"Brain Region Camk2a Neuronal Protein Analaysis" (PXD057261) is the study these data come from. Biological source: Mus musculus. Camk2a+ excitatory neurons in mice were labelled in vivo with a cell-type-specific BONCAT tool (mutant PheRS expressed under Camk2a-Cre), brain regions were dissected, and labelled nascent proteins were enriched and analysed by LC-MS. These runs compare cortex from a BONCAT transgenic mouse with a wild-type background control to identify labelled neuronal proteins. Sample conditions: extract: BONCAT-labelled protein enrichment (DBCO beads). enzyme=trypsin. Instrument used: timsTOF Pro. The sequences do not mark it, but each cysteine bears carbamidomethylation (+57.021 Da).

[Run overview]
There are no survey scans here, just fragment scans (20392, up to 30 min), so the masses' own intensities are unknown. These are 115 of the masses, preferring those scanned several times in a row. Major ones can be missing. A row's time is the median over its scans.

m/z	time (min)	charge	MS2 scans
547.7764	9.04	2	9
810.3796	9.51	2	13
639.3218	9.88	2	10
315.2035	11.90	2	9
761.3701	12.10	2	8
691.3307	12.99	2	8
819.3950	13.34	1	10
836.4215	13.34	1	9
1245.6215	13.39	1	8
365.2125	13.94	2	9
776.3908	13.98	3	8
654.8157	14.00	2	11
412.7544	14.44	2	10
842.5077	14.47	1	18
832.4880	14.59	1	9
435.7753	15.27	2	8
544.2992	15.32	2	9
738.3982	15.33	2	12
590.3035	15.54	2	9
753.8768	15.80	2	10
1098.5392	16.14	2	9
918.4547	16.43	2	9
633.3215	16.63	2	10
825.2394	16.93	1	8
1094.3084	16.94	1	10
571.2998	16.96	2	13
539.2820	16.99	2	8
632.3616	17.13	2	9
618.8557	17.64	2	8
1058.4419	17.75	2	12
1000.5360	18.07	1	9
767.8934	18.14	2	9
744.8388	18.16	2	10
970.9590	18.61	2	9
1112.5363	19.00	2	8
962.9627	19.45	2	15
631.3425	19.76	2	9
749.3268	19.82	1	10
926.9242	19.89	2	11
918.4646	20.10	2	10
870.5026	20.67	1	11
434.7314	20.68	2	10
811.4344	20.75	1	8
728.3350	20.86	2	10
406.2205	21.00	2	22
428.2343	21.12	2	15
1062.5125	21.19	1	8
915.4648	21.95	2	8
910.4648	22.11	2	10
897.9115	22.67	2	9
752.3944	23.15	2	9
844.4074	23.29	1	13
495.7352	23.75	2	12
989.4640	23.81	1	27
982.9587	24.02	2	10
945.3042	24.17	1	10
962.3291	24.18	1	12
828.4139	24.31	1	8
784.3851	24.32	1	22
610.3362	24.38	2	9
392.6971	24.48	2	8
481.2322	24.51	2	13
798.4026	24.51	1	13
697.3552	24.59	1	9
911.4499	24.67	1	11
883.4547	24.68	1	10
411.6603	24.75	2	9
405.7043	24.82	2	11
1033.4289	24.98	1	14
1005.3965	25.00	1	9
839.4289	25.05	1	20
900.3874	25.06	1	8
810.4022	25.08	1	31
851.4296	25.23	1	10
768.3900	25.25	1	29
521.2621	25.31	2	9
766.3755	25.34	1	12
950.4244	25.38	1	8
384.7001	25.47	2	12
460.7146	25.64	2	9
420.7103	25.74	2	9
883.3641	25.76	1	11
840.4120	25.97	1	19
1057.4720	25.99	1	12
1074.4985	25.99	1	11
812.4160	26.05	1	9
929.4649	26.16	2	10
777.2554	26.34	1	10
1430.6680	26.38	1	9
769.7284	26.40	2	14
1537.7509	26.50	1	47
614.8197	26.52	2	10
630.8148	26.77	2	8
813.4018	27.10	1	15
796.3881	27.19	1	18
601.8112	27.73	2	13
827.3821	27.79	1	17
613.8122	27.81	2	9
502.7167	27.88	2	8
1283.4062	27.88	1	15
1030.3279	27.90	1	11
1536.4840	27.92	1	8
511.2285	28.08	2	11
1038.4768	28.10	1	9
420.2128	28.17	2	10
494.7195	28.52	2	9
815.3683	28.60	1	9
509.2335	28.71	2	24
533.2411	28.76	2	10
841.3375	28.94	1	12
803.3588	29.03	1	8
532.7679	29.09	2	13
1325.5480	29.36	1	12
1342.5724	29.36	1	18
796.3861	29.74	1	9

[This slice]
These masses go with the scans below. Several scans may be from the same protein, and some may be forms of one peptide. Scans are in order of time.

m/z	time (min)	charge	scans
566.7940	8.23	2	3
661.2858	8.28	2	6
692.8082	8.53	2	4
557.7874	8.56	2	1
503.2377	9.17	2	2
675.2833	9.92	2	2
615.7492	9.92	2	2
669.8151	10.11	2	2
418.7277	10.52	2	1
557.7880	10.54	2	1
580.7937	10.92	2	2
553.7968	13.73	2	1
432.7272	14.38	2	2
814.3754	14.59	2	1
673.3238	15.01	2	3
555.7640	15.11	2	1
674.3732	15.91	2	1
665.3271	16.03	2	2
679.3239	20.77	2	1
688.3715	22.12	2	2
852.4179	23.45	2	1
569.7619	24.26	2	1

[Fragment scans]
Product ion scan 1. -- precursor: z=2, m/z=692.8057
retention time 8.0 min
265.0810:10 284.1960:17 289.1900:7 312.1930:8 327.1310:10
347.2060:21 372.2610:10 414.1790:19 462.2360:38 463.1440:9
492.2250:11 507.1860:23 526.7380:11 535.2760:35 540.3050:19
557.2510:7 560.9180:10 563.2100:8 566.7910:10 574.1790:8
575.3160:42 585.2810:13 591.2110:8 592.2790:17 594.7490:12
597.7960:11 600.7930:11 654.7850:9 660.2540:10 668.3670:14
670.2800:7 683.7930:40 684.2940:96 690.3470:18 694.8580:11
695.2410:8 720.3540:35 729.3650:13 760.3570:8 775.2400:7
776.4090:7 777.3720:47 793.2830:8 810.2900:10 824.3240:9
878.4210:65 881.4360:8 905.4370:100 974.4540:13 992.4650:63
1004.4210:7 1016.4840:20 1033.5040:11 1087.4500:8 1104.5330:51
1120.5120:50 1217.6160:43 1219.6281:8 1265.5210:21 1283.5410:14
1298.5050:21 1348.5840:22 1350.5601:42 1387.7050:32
Explained peaks:
347.2060,y3
462.2360,y4
575.3160,y5
690.3470,y6
777.3720,y7
878.4210,y8
992.4650,y9
1120.5120,y10
1283.5410,y11
265.0810,b2
507.1860,b4
810.2900,b7
760.3570,y7-17
974.4540,y9-18
1265.5210,y11-18
591.2110,b5-17
683.7930,prec-18^2
684.2940,prec-17^2
Possible identities: {"TM[Dioxidation]QNTSDLDTAR": "strong, 90%"}
Source protein: Junction plakoglobin (Jup, Q02257)

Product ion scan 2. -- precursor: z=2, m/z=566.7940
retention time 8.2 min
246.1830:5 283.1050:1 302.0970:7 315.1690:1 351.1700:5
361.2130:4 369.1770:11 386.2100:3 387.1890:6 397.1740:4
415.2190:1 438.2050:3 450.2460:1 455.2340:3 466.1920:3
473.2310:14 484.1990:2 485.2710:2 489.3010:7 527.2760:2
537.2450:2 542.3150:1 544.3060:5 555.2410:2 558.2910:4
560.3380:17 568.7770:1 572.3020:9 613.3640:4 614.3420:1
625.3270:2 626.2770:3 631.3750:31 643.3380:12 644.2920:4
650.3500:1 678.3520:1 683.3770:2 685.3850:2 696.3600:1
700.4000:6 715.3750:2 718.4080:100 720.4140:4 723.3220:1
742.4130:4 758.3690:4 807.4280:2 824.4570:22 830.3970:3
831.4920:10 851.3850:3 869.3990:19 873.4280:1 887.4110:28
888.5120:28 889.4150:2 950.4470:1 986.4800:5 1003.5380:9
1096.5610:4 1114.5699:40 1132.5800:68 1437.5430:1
Explained peaks:
246.1830,y2
361.2130,y3
489.3010,y4
560.3380,y5
631.3750,y6
718.4080,y7
831.4920,y8
888.5120,y9
1003.5380,y10
302.0970,b3
644.2920,b7
887.4110,b9
986.4800,b10
613.3640,y6-18
614.3420,y6-17
700.4000,y7-18
397.1740,b4-18
484.1990,b5-18
555.2410,b6-18
626.2770,b7-18
869.3990,b9-18
1132.5800,prec
Possible identities: {"EDGISAAKDVK": "very strong, 99%"}
Source protein: Guanine nucleotide-binding protein G(o) subunit alpha (Gnao1, P18872)

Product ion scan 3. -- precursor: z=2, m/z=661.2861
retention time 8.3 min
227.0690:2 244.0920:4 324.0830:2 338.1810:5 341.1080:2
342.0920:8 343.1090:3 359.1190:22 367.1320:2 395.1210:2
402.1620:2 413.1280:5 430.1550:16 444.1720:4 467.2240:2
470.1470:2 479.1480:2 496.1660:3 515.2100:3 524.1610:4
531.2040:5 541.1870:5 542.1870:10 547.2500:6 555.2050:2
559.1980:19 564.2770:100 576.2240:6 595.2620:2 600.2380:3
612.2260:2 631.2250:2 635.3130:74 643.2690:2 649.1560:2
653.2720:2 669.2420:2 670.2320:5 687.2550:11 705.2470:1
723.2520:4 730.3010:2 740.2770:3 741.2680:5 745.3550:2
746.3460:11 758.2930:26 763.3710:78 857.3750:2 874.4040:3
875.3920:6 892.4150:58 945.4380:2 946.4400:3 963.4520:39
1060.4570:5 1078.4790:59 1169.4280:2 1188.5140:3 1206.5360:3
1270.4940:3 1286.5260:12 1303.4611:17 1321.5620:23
Explained peaks:
338.1810,y2
467.2240,y3
564.2770,y4
635.3130,y5
763.3710,y6
892.4150,y7
963.4520,y8
1078.4790,y9
1206.5360,y10
244.0920,b2
359.1190,b3
430.1550,b4
559.1980,b5
687.2550,b6
758.2930,b7
547.2500,y4-17
745.3550,y6-18
746.3460,y6-17
874.4040,y7-18
875.3920,y7-17
945.4380,y8-18
1060.4570,y9-18
1188.5140,y10-18
595.2620,y10-17^2
341.1080,b3-18
342.0920,b3-17
413.1280,b4-17
541.1870,b5-18
669.2420,b6-18
670.2320,b6-17
740.2770,b7-18
741.2680,b7-17
402.1620,a4
531.2040,a5
730.3010,a7
1321.5620,prec
444.1720,QDAE internal
Possible identities: {"DQDAEQAPEYR": "very strong, 99%"}
Source protein: Myelin-oligodendrocyte glycoprotein (Mog, Q61885)

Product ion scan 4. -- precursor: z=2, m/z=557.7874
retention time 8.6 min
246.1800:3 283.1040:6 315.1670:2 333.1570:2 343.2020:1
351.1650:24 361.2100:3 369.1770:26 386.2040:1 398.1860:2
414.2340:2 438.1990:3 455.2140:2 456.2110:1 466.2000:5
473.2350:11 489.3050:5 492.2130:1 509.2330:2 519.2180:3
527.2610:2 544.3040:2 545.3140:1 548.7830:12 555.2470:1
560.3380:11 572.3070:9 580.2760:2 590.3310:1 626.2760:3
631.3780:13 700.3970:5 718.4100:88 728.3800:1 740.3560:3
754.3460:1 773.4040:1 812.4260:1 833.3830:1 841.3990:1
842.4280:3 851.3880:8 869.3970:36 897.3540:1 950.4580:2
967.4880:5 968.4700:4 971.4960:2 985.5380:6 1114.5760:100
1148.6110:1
Against scan 2, this peptide measures about 18.01 Da lighter. The peaks in common include that scan's y2, y3, y4, y5, y6 and y7. Shifted by that mass: scan 2's b7 to 626.2760, b9 to 869.3970, b10 to 968.4700, y10 to 985.5380.
Explained peaks:
246.1800,y2
361.2100,y3
489.3050,y4
560.3380,y5
631.3780,y6
718.4100,y7
985.5380,y10
555.2470,b6
626.2760,b7
869.3970,b9
968.4700,b10
343.2020,y3-18
700.3970,y7-18
466.2000,b5-18
369.1770,b8-17^2
851.3880,b9-18
950.4580,b10-18
548.7830,prec-18^2
1114.5760,prec
315.1670,AKD internal
386.2040,AAKD internal
414.2340,AKDV internal
Possible identities: {"ED[Dehydrated]GISAAKDVK": "moderate, 75%", "E[Dehydrated]DGISAAKDVK": "very weak, 10%"}
Source protein: Guanine nucleotide-binding protein G(o) subunit alpha (Gnao1, P18872)

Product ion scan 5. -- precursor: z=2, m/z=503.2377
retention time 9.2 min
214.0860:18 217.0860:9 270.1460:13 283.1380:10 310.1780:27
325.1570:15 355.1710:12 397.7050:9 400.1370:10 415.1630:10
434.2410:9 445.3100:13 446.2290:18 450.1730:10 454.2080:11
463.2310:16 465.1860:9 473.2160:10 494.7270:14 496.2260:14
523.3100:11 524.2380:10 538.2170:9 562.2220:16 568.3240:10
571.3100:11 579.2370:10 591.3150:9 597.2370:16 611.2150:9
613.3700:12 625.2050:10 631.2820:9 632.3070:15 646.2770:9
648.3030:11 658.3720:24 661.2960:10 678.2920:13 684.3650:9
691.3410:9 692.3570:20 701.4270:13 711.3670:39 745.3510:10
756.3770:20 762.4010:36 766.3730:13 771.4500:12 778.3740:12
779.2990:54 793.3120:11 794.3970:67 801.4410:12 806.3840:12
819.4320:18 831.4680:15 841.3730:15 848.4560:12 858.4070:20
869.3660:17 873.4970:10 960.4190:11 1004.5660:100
Explained peaks:
310.1780,y2
711.3670,y6
858.4070,y7
597.2370,b5
841.3730,y7-17
632.3070,b6-64
678.2920,b6-18
494.7270,prec-17^2
Possible identities: {"FM[Oxidation]NSTVYK": "strong, 90%"}
Source protein: Regulator of G-protein signaling 20 (Rgs20, Q9QZB1)

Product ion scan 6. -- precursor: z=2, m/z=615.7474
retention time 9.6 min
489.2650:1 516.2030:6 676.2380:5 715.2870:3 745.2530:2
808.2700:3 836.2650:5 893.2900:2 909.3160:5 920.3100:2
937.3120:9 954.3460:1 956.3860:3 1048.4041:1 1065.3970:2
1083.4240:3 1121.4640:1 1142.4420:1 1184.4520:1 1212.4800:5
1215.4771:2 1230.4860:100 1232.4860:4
Explained peaks:
715.2870,y5
516.2030,b4
676.2380,b5
836.2650,b6
937.3120,b7
1065.3970,b8
808.2700,a6
909.3160,a7
1230.4860,prec
Possible identities: {"[Formyl]-SREDCCTKF": "moderate, 75%", "S[Formyl]REDCCTKF": "very weak, 5%"}
Source protein: Isoform 2 of Neuronal membrane glycoprotein M6-b (Gpm6b, P35803-2), if the peptide is right

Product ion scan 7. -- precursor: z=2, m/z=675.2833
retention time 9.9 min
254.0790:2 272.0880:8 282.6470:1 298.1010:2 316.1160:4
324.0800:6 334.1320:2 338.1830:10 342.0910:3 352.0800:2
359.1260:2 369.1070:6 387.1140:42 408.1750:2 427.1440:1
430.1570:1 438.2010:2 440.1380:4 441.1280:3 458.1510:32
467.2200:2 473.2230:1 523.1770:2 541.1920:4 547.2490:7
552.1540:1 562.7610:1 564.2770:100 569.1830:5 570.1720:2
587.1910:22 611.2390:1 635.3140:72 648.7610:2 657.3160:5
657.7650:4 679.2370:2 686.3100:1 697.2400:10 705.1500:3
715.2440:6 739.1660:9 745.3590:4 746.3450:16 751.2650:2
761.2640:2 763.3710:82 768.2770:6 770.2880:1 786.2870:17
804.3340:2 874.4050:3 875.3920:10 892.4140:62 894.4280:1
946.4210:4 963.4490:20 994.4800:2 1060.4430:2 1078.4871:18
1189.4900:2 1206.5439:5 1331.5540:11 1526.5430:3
Against scan 3, the neutral mass is about 27.99 Da heavier. Recurring here: that scan's y3, y4, y5, y6, y7, y8, y9 and y10. Moved by the same mass: that scan's b2 to 272.0880, b3 to 387.1140, b4 to 458.1510, b5 to 587.1910, b6 to 715.2440.
Explained peaks:
338.1830,y2
467.2200,y3
564.2770,y4
635.3140,y5
763.3710,y6
892.4140,y7
963.4490,y8
1078.4871,y9
1206.5439,y10
272.0880,b2
387.1140,b3
458.1510,b4
587.1910,b5
715.2440,b6
786.2870,b7
547.2490,y4-17
745.3590,y6-18
746.3450,y6-17
874.4050,y7-18
875.3920,y7-17
438.2010,y7-17^2
946.4210,y8-17
473.2230,y8-18^2
254.0790,b2-18
369.1070,b3-18
440.1380,b4-18
441.1280,b4-17
569.1830,b5-18
570.1720,b5-17
697.2400,b6-18
768.2770,b7-18
359.1260,a3
430.1570,a4
298.1010,DAE-18 internal
316.1160,DAE internal
Possible identities: {"[Formyl]-DQDAEQAPEYR": "strong, 85%"}
Source protein: Myelin-oligodendrocyte glycoprotein (Mog, Q61885)

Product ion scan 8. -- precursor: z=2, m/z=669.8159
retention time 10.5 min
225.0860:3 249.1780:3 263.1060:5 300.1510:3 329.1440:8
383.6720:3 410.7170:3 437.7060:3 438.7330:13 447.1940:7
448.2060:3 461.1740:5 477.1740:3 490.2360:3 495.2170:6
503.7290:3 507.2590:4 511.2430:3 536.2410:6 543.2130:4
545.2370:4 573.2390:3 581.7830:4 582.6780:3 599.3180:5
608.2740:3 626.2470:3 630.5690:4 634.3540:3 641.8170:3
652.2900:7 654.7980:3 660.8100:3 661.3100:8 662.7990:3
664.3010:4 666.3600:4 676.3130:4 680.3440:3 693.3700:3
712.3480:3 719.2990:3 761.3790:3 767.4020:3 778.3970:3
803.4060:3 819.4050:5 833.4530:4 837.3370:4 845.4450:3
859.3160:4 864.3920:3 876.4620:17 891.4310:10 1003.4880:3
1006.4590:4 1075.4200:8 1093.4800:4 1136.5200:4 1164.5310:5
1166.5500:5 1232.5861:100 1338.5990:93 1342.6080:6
Explained peaks: nothing assigned
Possible identities: not identified

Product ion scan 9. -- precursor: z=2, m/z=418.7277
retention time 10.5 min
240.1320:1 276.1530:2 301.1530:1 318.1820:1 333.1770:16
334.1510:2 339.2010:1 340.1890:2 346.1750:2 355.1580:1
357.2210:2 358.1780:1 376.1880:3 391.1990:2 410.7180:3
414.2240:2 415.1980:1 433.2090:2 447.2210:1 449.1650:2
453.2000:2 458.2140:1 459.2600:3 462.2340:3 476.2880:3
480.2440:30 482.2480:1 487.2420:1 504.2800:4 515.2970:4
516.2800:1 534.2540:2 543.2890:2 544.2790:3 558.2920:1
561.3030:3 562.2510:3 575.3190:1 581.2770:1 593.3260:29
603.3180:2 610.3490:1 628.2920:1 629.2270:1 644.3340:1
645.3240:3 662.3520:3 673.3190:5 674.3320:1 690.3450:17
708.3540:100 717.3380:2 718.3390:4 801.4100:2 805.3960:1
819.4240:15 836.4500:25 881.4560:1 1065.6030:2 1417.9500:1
Explained peaks:
276.1530,y2
333.1770,y3
480.2440,y4
593.3260,y5
708.3540,y6
504.2800,b4
561.3030,b5
690.3450,b6
462.2340,y4-18
575.3190,y5-18
339.2010,b3-18
340.1890,b3-17
543.2890,b5-18
544.2790,b5-17
673.3190,b6-17
476.2880,a4
662.3520,a6
836.4500,prec
318.1820,LFG internal
376.1880,DLF internal
433.2090,DLFG internal
447.2210,LFGE internal
Possible identities: {"KDLFGEK": "very strong, 99%"}
Source protein: Guanine nucleotide-binding protein G(o) subunit alpha (Gnao1, P18872)

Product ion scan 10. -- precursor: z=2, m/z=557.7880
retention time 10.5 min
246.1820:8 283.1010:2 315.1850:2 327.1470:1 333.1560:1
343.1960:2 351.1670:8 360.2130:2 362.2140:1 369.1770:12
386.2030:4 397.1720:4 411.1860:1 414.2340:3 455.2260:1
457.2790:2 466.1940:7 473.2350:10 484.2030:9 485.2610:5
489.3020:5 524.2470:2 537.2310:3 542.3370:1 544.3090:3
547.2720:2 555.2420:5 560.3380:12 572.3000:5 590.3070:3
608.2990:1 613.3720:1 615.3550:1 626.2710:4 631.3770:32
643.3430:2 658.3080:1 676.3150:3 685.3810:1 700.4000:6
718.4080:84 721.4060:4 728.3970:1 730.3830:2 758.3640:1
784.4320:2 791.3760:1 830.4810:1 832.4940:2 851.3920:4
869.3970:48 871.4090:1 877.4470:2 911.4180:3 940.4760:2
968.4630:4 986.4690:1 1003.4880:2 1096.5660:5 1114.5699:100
Relative to scan 2, the neutral mass is about 18.01 Da lighter. Shared peaks include scan 2's y2, y4, y5, y6 and y7. Shifted by that mass: scan 2's b7 to 626.2710, b9 to 869.3970, b10 to 968.4630.
Explained peaks:
246.1820,y2
489.3020,y4
560.3380,y5
631.3770,y6
718.4080,y7
397.1720,b4
484.2030,b5
555.2420,b6
626.2710,b7
869.3970,b9
968.4630,b10
343.1960,y3-18
613.3720,y6-18
700.4000,y7-18
466.1940,b5-18
537.2310,b6-18
369.1770,b8-17^2
851.3920,b9-18
940.4760,a10
1114.5699,prec
386.2030,AAKD internal
414.2340,AKDV internal
Possible identities: {"[Glu->pyro-Glu]-EDGISAAKDVK": "moderate, 70%"}
Source protein: Guanine nucleotide-binding protein G(o) subunit alpha (Gnao1, P18872), if the peptide is right

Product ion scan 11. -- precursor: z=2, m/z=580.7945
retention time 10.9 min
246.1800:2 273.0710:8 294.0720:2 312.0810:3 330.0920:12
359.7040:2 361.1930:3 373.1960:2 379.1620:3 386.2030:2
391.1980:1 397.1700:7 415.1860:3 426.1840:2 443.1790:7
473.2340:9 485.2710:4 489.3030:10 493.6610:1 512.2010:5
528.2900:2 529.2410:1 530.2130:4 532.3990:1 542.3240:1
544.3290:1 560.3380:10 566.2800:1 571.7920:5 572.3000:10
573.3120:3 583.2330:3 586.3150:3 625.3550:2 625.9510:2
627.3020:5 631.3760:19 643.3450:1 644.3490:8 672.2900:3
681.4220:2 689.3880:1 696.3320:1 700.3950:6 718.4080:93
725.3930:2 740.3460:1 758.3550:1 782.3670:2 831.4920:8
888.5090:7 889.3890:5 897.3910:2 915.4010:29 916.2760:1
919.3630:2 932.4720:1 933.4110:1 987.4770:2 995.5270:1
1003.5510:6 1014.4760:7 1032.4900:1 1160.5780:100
Relative to scan 2, this peptide measures about 28.00 Da heavier. The peaks in common include scan 2's y2, y4, y5, y6, y7, y8, y9 and y10. Moved by the same mass: scan 2's b3 to 330.0920, b7 to 672.2900, b9 to 915.4010, b10 to 1014.4760.
Explained peaks:
246.1800,y2
489.3030,y4
560.3380,y5
631.3760,y6
718.4080,y7
359.7040,y7^2
831.4920,y8
888.5090,y9
1003.5510,y10
273.0710,b2
330.0920,b3
443.1790,b4
530.2130,b5
672.2900,b7
915.4010,b9
1014.4760,b10
542.3240,y5-18
700.3950,y7-18
312.0810,b3-18
512.2010,b5-18
583.2330,b6-18
782.3670,b8-18
897.3910,b9-18
571.7920,prec-18^2
1160.5780,prec
386.2030,AAKD internal
Possible identities: {"[Formyl]-EDGISAAKDVK": "strong, 85%"}
Source protein: Guanine nucleotide-binding protein G(o) subunit alpha (Gnao1, P18872)

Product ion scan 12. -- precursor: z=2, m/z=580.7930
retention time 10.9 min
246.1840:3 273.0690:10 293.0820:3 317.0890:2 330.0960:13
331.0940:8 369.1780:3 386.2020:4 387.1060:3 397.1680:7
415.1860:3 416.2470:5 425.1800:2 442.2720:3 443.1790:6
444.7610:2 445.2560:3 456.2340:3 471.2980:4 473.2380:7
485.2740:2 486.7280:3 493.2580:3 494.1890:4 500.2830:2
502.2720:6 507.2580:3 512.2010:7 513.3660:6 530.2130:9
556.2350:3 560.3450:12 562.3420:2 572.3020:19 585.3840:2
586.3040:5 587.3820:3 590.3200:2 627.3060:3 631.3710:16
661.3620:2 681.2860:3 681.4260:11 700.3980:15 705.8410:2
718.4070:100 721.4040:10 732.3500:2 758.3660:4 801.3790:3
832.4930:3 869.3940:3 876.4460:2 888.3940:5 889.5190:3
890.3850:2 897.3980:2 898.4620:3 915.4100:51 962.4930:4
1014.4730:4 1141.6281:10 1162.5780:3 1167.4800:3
Same precursor as scan 11 and at about the same time. The peaks in common include scan 11's b4, b5, b9, b10, y2, y5, y6 and y7.
Explained peaks:
246.1840,y2
560.3450,y5
631.3710,y6
718.4070,y7
416.2470,y8^2
444.7610,y9^2
502.2720,y10^2
273.0690,b2
330.0960,b3
443.1790,b4
530.2130,b5
915.4100,b9
1014.4730,b10
471.2980,y4-18
700.3980,y7-18
512.2010,b5-18
897.3980,b9-18
386.2020,AAKD internal
Possible identities: {"[Formyl]-EDGISAAKDVK": "strong, 90%"}
Source protein: Guanine nucleotide-binding protein G(o) subunit alpha (Gnao1, P18872)

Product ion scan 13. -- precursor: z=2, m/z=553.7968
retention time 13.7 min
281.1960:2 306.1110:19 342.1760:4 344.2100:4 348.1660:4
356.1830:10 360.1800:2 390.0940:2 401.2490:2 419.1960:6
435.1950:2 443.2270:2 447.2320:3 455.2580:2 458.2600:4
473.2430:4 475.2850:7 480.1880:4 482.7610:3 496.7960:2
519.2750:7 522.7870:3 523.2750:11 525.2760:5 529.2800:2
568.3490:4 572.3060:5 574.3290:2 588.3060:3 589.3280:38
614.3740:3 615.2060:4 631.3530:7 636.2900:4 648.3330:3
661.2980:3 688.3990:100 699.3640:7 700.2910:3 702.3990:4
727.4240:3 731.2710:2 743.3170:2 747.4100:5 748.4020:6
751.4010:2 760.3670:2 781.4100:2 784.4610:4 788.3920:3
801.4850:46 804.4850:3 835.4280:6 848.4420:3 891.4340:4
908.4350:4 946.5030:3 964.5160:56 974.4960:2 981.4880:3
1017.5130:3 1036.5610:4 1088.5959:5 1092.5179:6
Explained peaks:
475.2850,y4
589.3280,y5
688.3990,y6
801.4850,y7
401.2490,y7^2
964.5160,y8
482.7610,y8^2
306.1110,b3
419.1960,b4
760.3670,b7
458.2600,y4-17
572.3060,y5-17
784.4610,y7-17
946.5030,y8-18
342.1760,VNQ internal
443.2270,NQLS internal
455.2580,IVNQ internal
Possible identities: {"AAM[Dioxidation]IVNQLSK": "strong, 90%"}
Source protein: Junction plakoglobin (Jup, Q02257)

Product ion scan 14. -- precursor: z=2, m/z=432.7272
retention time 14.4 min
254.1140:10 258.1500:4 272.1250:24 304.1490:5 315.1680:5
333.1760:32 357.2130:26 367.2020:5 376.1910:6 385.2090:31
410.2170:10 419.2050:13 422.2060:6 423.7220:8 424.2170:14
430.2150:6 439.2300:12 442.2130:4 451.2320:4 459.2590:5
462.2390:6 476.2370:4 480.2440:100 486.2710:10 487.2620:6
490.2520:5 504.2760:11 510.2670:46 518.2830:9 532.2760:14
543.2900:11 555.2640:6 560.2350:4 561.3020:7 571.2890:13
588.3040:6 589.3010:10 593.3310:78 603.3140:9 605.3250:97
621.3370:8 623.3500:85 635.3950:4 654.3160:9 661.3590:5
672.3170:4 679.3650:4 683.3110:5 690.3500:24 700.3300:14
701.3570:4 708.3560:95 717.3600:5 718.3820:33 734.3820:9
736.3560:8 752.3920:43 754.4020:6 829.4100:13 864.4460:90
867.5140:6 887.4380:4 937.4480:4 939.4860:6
Relative to scan 9, the neutral mass is about 28.00 Da heavier. Shared peaks include scan 9's y3, y4, y5 and y6. Shifted by that mass: that scan's b4 to 532.2760, b5 to 589.3010.
Explained peaks:
333.1760,y3
480.2440,y4
593.3310,y5
708.3560,y6
272.1250,b2
385.2090,b3
532.2760,b4
589.3010,b5
315.1680,y3-18
462.2390,y4-18
690.3500,y6-18
254.1140,b2-18
367.2020,b3-18
571.2890,b5-18
700.3300,b6-18
357.2130,a3
561.3020,a5
423.7220,prec-18^2
424.2170,prec-17^2
864.4460,prec
Possible identities: {"[Formyl]-KDLFGEK": "strong, 90%"}
Source protein: Guanine nucleotide-binding protein G(o) subunit alpha (Gnao1, P18872)

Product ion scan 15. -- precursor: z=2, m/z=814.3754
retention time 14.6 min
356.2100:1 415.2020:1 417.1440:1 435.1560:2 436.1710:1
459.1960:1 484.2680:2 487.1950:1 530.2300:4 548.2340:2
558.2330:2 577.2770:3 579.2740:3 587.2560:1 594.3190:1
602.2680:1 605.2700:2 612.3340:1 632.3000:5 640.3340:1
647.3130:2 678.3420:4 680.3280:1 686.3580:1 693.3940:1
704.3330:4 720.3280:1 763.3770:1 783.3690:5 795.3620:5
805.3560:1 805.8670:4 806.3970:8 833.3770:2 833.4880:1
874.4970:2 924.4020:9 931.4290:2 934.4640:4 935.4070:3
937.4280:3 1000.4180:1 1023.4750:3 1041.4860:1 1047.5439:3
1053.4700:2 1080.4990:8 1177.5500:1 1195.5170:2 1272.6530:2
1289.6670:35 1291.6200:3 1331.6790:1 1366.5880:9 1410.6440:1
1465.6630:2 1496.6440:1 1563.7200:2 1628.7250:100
Explained peaks:
632.3000,y5
795.3620,y6
924.4020,y7
1023.4750,y8
1080.4990,y9
435.1560,b4
548.2340,b5
605.2700,b6
704.3330,b7
833.3770,b8
1053.4700,b10
417.1440,b4-18
530.2300,b5-18
587.2560,b6-18
640.3340,b7-64
805.3560,prec-18^2
805.8670,prec-17^2
Possible identities: {"AM[Oxidation]DTLGVEYGDK[Formyl]ER": "strong, 90%"}
Source protein: Guanine nucleotide-binding protein G(o) subunit alpha (Gnao1, P18872)

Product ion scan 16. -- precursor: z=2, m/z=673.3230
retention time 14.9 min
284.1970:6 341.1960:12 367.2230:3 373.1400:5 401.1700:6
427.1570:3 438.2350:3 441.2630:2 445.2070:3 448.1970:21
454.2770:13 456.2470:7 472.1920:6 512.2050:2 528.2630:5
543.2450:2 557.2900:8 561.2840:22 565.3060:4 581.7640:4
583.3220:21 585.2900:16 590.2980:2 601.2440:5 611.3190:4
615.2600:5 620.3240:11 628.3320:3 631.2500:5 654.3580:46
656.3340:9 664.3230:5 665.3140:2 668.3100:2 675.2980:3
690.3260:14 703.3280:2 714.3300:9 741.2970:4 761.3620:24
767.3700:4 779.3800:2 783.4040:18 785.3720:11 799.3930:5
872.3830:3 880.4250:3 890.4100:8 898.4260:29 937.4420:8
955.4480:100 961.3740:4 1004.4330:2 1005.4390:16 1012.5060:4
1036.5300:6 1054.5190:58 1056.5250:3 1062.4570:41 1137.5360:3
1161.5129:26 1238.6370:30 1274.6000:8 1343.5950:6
Explained peaks:
448.1970,y3
561.2840,y4
690.3260,y5
761.3620,y6
890.4100,y7
1005.4390,y8
1062.4570,y9
1161.5129,y10
1274.6000,y11
284.1970,b3
456.2470,b5
585.2900,b6
656.3340,b7
785.3720,b8
872.3830,y7-18
438.2350,b5-18
767.3700,b8-18
628.3320,a7
664.3230,prec-18^2
401.1700,VGDE internal
Possible identities: {"ALVGDEAELP[Oxidation]CR": "moderate, 75%"}
Source protein: Myelin-oligodendrocyte glycoprotein (Mog, Q61885), if the peptide is right

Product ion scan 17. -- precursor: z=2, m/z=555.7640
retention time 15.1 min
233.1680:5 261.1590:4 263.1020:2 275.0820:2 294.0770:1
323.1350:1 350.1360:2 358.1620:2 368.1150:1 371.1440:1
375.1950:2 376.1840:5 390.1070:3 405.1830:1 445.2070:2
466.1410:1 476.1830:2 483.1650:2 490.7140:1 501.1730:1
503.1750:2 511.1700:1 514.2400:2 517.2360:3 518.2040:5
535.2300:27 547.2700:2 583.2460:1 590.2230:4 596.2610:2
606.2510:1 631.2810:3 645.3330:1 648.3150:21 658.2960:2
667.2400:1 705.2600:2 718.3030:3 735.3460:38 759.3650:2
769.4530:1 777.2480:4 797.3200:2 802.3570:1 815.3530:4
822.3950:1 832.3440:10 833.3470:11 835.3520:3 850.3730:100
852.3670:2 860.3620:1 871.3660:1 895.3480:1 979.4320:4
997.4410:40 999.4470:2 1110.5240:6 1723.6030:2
Explained peaks:
375.1950,y3
535.2300,y4
648.3150,y5
735.3460,y6
997.4410,y8
261.1590,b2
376.1840,b3
850.3730,b7
518.2040,y4-17
631.2810,y5-17
979.4320,y8-18
490.7140,y8-17^2
445.2070,b4-18
833.3470,b7-17
233.1680,a2
1110.5240,prec
263.1020,FD internal
275.0820,CN internal
350.1360,FDS internal
476.1830,DSIC internal
Possible identities: {"LFDSICNNK": "very strong, 99%"}
Source protein: Guanine nucleotide-binding protein G(o) subunit alpha (Gnao1, P18872) (or a close relative)

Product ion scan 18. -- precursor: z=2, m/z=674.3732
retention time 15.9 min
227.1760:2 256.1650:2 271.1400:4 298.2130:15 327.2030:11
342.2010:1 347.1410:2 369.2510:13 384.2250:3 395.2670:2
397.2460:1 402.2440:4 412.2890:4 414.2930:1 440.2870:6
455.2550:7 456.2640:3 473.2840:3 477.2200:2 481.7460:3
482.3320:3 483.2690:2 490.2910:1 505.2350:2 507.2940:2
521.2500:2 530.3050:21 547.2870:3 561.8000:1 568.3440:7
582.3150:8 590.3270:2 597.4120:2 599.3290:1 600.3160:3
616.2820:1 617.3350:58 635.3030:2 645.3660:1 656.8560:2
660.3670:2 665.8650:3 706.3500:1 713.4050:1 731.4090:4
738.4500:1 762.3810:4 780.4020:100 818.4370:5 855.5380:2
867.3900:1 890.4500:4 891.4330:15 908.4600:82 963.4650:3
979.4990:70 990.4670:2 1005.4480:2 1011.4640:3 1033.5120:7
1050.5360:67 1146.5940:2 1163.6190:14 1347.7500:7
Explained peaks:
402.2440,y3
473.2840,y4
530.3050,y5
617.3350,y6
780.4020,y7
908.4600,y8
979.4990,y9
1050.5360,y10
1163.6190,y11
582.3150,y11^2
298.2130,b3
369.2510,b4
440.2870,b5
568.3440,b6
731.4090,b7
818.4370,b8
599.3290,y6-18
600.3160,y6-17
890.4500,y8-18
891.4330,y8-17
1033.5120,y10-17
1146.5940,y11-17
713.4050,b7-18
665.8650,prec-17^2
227.1760,LI internal
256.1650,IAA internal
271.1400,AAQ internal
384.2250,IAAQ internal
Possible identities: {"ALIAAQYSGAQVR": "very strong, 99%"}
Source protein: Elongation factor 1-gamma (Eef1g, Q9D8N0)

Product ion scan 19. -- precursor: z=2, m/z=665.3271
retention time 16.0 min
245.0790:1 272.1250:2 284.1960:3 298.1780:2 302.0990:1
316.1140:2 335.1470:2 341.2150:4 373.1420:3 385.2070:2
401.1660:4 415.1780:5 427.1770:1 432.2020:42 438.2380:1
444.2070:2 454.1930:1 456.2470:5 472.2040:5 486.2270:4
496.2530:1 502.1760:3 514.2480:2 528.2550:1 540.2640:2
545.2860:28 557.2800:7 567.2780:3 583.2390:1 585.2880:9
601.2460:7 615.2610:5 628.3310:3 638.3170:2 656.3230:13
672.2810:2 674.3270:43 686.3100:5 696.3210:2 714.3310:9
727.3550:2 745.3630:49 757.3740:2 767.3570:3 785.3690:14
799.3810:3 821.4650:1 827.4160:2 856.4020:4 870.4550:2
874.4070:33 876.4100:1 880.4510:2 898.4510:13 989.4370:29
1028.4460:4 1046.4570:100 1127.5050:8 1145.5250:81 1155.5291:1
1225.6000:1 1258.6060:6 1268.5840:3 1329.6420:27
Explained peaks:
335.1470,y2
432.2020,y3
545.2860,y4
674.3270,y5
745.3630,y6
874.4070,y7
989.4370,y8
1046.4570,y9
1145.5250,y10
1258.6060,y11
284.1960,b3
341.2150,b4
456.2470,b5
585.2880,b6
656.3230,b7
785.3690,b8
898.4510,b9
1155.5291,b11
415.1780,y3-17
528.2550,y4-17
727.3550,y6-18
856.4020,y7-18
1028.4460,y9-18
1127.5050,y10-18
438.2380,b5-18
567.2780,b6-18
638.3170,b7-18
767.3570,b8-18
628.3310,a7
757.3740,a8
870.4550,a9
1329.6420,prec
272.1250,VGD internal
302.0990,GDE internal
316.1140,DEA internal
385.2070,LVGD internal
401.1660,VGDE internal
Possible identities: {"ALVGDEAELPCR": "very strong, 99%"}
Source protein: Myelin-oligodendrocyte glycoprotein (Mog, Q61885)

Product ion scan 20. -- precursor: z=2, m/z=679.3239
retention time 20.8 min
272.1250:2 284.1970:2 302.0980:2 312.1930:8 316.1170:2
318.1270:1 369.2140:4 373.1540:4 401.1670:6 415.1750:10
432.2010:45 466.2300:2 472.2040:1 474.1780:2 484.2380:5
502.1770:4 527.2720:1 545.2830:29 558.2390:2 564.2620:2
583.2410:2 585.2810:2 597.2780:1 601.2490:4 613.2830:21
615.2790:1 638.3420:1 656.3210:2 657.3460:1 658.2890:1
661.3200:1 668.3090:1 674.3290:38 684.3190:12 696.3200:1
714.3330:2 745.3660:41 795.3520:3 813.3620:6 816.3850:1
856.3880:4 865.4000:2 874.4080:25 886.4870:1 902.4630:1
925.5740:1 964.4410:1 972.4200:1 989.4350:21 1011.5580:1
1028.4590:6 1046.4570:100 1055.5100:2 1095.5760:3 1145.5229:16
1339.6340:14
Relative to scan 19, this peptide measures about 27.99 Da heavier. Recurring here: scan 19's y3, y4, y5, y6, y7, y8, y9 and y10. Moved by the same mass: that scan's b3 to 312.1930, b4 to 369.2140, b5 to 484.2380, b6 to 613.2830, b7 to 684.3190.
Explained peaks:
432.2010,y3
545.2830,y4
674.3290,y5
745.3660,y6
874.4080,y7
989.4350,y8
1046.4570,y9
1145.5229,y10
312.1930,b3
369.2140,b4
484.2380,b5
613.2830,b6
684.3190,b7
813.3620,b8
415.1750,y3-17
527.2720,y4-18
656.3210,y5-18
564.2620,y10-18^2
466.2300,b5-18
795.3520,b8-18
284.1970,a3
272.1250,VGD internal
302.0980,GDE internal
401.1670,VGDE internal
Possible identities: {"[Formyl]-ALVGDEAELPCR": "strong, 90%"}
Source protein: Myelin-oligodendrocyte glycoprotein (Mog, Q61885)

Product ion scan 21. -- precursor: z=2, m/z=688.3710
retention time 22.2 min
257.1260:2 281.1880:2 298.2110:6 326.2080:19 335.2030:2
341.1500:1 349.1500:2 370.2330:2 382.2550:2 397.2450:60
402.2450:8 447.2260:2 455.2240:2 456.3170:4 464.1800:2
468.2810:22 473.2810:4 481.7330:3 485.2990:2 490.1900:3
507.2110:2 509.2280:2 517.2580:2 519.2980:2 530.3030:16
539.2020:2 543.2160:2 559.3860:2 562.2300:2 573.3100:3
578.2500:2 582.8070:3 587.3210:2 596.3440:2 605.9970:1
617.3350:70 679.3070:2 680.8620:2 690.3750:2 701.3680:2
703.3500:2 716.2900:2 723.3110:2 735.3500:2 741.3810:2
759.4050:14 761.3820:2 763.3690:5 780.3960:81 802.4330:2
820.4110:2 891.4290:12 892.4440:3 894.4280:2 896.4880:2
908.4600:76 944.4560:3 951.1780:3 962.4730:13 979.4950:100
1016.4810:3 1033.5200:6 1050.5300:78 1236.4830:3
Relative to scan 18, the neutral mass is about 28.00 Da heavier. Shared peaks include scan 18's y3, y4, y5, y6, y7, y8, y9 and y10. Shifted by that mass: scan 18's b3 to 326.2080, b4 to 397.2450, b5 to 468.2810, b6 to 596.3440, b7 to 759.4050.
Explained peaks:
402.2450,y3
473.2810,y4
530.3030,y5
617.3350,y6
780.3960,y7
908.4600,y8
979.4950,y9
1050.5300,y10
326.2080,b3
397.2450,b4
468.2810,b5
596.3440,b6
759.4050,b7
763.3690,y7-17
891.4290,y8-17
962.4730,y9-17
481.7330,y9-17^2
1033.5200,y10-17
517.2580,y10-17^2
573.3100,y11-18^2
741.3810,b7-18
298.2110,a3
257.1260,GAQ internal
Possible identities: {"[Formyl]-ALIAAQYSGAQVR": "strong, 90%"}
Source protein: Elongation factor 1-gamma (Eef1g, Q9D8N0)

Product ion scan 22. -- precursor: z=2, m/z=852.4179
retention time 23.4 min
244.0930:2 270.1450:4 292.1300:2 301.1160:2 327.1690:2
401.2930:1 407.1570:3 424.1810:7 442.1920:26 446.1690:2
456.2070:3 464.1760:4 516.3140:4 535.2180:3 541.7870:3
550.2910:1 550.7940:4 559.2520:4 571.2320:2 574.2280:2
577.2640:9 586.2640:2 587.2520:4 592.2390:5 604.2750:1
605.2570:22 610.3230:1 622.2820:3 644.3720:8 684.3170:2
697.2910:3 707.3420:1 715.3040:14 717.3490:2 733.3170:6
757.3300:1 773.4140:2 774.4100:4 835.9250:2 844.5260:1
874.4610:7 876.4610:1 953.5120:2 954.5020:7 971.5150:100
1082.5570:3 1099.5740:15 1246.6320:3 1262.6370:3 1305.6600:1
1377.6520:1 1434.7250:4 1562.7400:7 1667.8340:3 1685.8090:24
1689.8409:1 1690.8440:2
Explained peaks:
516.3140,y4
644.3720,y5
773.4140,y6
874.4610,y7
971.5150,y8
1099.5740,y9
550.2910,y9^2
1262.6370,y10
1377.6520,y11
1562.7400,y14
270.1450,b3
327.1690,b4
442.1920,b5
605.2570,b6
733.3170,b7
953.5120,y8-18
1082.5570,y9-17
424.1810,b5-18
715.3040,b7-18
577.2640,a6
244.0930,QD internal
292.1300,YQ internal
301.1160,GAGD internal
407.1570,DYQ internal
456.2070,QPTE internal
464.1760,GDYQ internal
571.2320,PTEQD internal
684.3170,PTEQDI internal
Possible identities: {"[Formyl]-IGAGDYQPTEQDILR": "strong, 85%"}
Source protein: Guanine nucleotide-binding protein G(o) subunit alpha (Gnao1, P18872)

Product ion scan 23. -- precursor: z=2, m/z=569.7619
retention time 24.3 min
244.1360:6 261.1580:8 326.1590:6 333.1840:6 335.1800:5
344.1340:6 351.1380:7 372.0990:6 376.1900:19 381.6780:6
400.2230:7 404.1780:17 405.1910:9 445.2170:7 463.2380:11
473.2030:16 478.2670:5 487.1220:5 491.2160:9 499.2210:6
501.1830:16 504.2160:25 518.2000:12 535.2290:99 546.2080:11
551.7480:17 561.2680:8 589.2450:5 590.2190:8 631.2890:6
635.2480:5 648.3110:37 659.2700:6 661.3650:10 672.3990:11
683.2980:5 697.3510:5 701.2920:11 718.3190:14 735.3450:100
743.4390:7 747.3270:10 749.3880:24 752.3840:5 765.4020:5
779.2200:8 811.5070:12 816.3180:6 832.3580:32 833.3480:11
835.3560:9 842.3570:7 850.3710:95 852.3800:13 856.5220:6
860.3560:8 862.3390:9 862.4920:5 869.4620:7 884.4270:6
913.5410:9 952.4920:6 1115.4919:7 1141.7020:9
Relative to scan 17, the neutral mass is about 28.00 Da heavier. Recurring here: scan 17's y4, y5 and y6. Shifted by that mass: scan 17's b3 to 404.1780.
Explained peaks:
261.1580,y2
535.2290,y4
648.3110,y5
735.3450,y6
850.3710,y7
499.2210,y8^2
404.1780,b3
491.2160,b4
518.2000,y4-17
631.2890,y5-17
718.3190,y6-17
832.3580,y7-18
833.3480,y7-17
473.2030,b4-18
860.3560,b7-18
376.1900,a3
Possible identities: {"[Formyl]-LFDSICNNK": "strong, 90%"}
Source protein: Guanine nucleotide-binding protein G(o) subunit alpha (Gnao1, P18872) (or a close relative)

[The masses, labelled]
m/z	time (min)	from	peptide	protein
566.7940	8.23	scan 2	EDGISAAKDVK	Gnao1
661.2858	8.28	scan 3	DQDAEQAPEYR	Mog
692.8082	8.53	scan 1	TM[Dioxidation]QNTSDLDTAR	Jup
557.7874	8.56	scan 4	ED[Dehydrated]GISAAKDVK (site uncertain)	Gnao1
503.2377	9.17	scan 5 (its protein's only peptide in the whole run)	FM[Oxidation]NSTVYK	Rgs20 (rests on one peptide)
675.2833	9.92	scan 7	[Formyl]-DQDAEQAPEYR	Mog
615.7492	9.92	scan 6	[Formyl]-SREDCCTKF (uncertain)	Gpm6b, if the peptide is right
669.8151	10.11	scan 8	unknown	-
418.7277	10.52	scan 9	KDLFGEK	Gnao1
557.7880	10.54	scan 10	[Glu->pyro-Glu]-EDGISAAKDVK (uncertain)	Gnao1, if the peptide is right
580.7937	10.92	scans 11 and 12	[Formyl]-EDGISAAKDVK	Gnao1
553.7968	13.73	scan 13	AAM[Dioxidation]IVNQLSK	Jup
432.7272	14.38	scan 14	[Formyl]-KDLFGEK	Gnao1
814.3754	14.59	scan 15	AM[Oxidation]DTLGVEYGDK[Formyl]ER	Gnao1
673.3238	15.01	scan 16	ALVGDEAELP[Oxidation]CR (uncertain)	Mog, if the peptide is right
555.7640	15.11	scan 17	LFDSICNNK	Gnao1 (or a close relative)
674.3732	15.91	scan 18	ALIAAQYSGAQVR	Eef1g
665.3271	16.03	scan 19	ALVGDEAELPCR	Mog
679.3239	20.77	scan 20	[Formyl]-ALVGDEAELPCR	Mog
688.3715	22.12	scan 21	[Formyl]-ALIAAQYSGAQVR	Eef1g
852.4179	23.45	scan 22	[Formyl]-IGAGDYQPTEQDILR	Gnao1
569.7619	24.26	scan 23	[Formyl]-LFDSICNNK	Gnao1 (or a close relative)

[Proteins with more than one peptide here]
- Scans 1 and 13: 2 peptides of Junction plakoglobin (Jup, Q02257). These scans cover residues 162-171 and 192-203 of its 745 residues.
- Scans 2, 4, 9, 11, 12, 14, 15, 17, 22 and 23: 5 peptides of Guanine nucleotide-binding protein G(o) subunit alpha (Gnao1, P18872). These scans cover residues 25-35, 87-100, 163-177, 250-258 and 272-278 of its 354 residues. 1 of the peptides could also come from a close relative. Scan 10 may belong here too.
- Scans 3, 7, 19 and 20: 2 peptides of Myelin-oligodendrocyte glycoprotein (Mog, Q61885). These scans cover residues 42-53 and 84-94 of its 246 residues. Scan 16 may belong here too.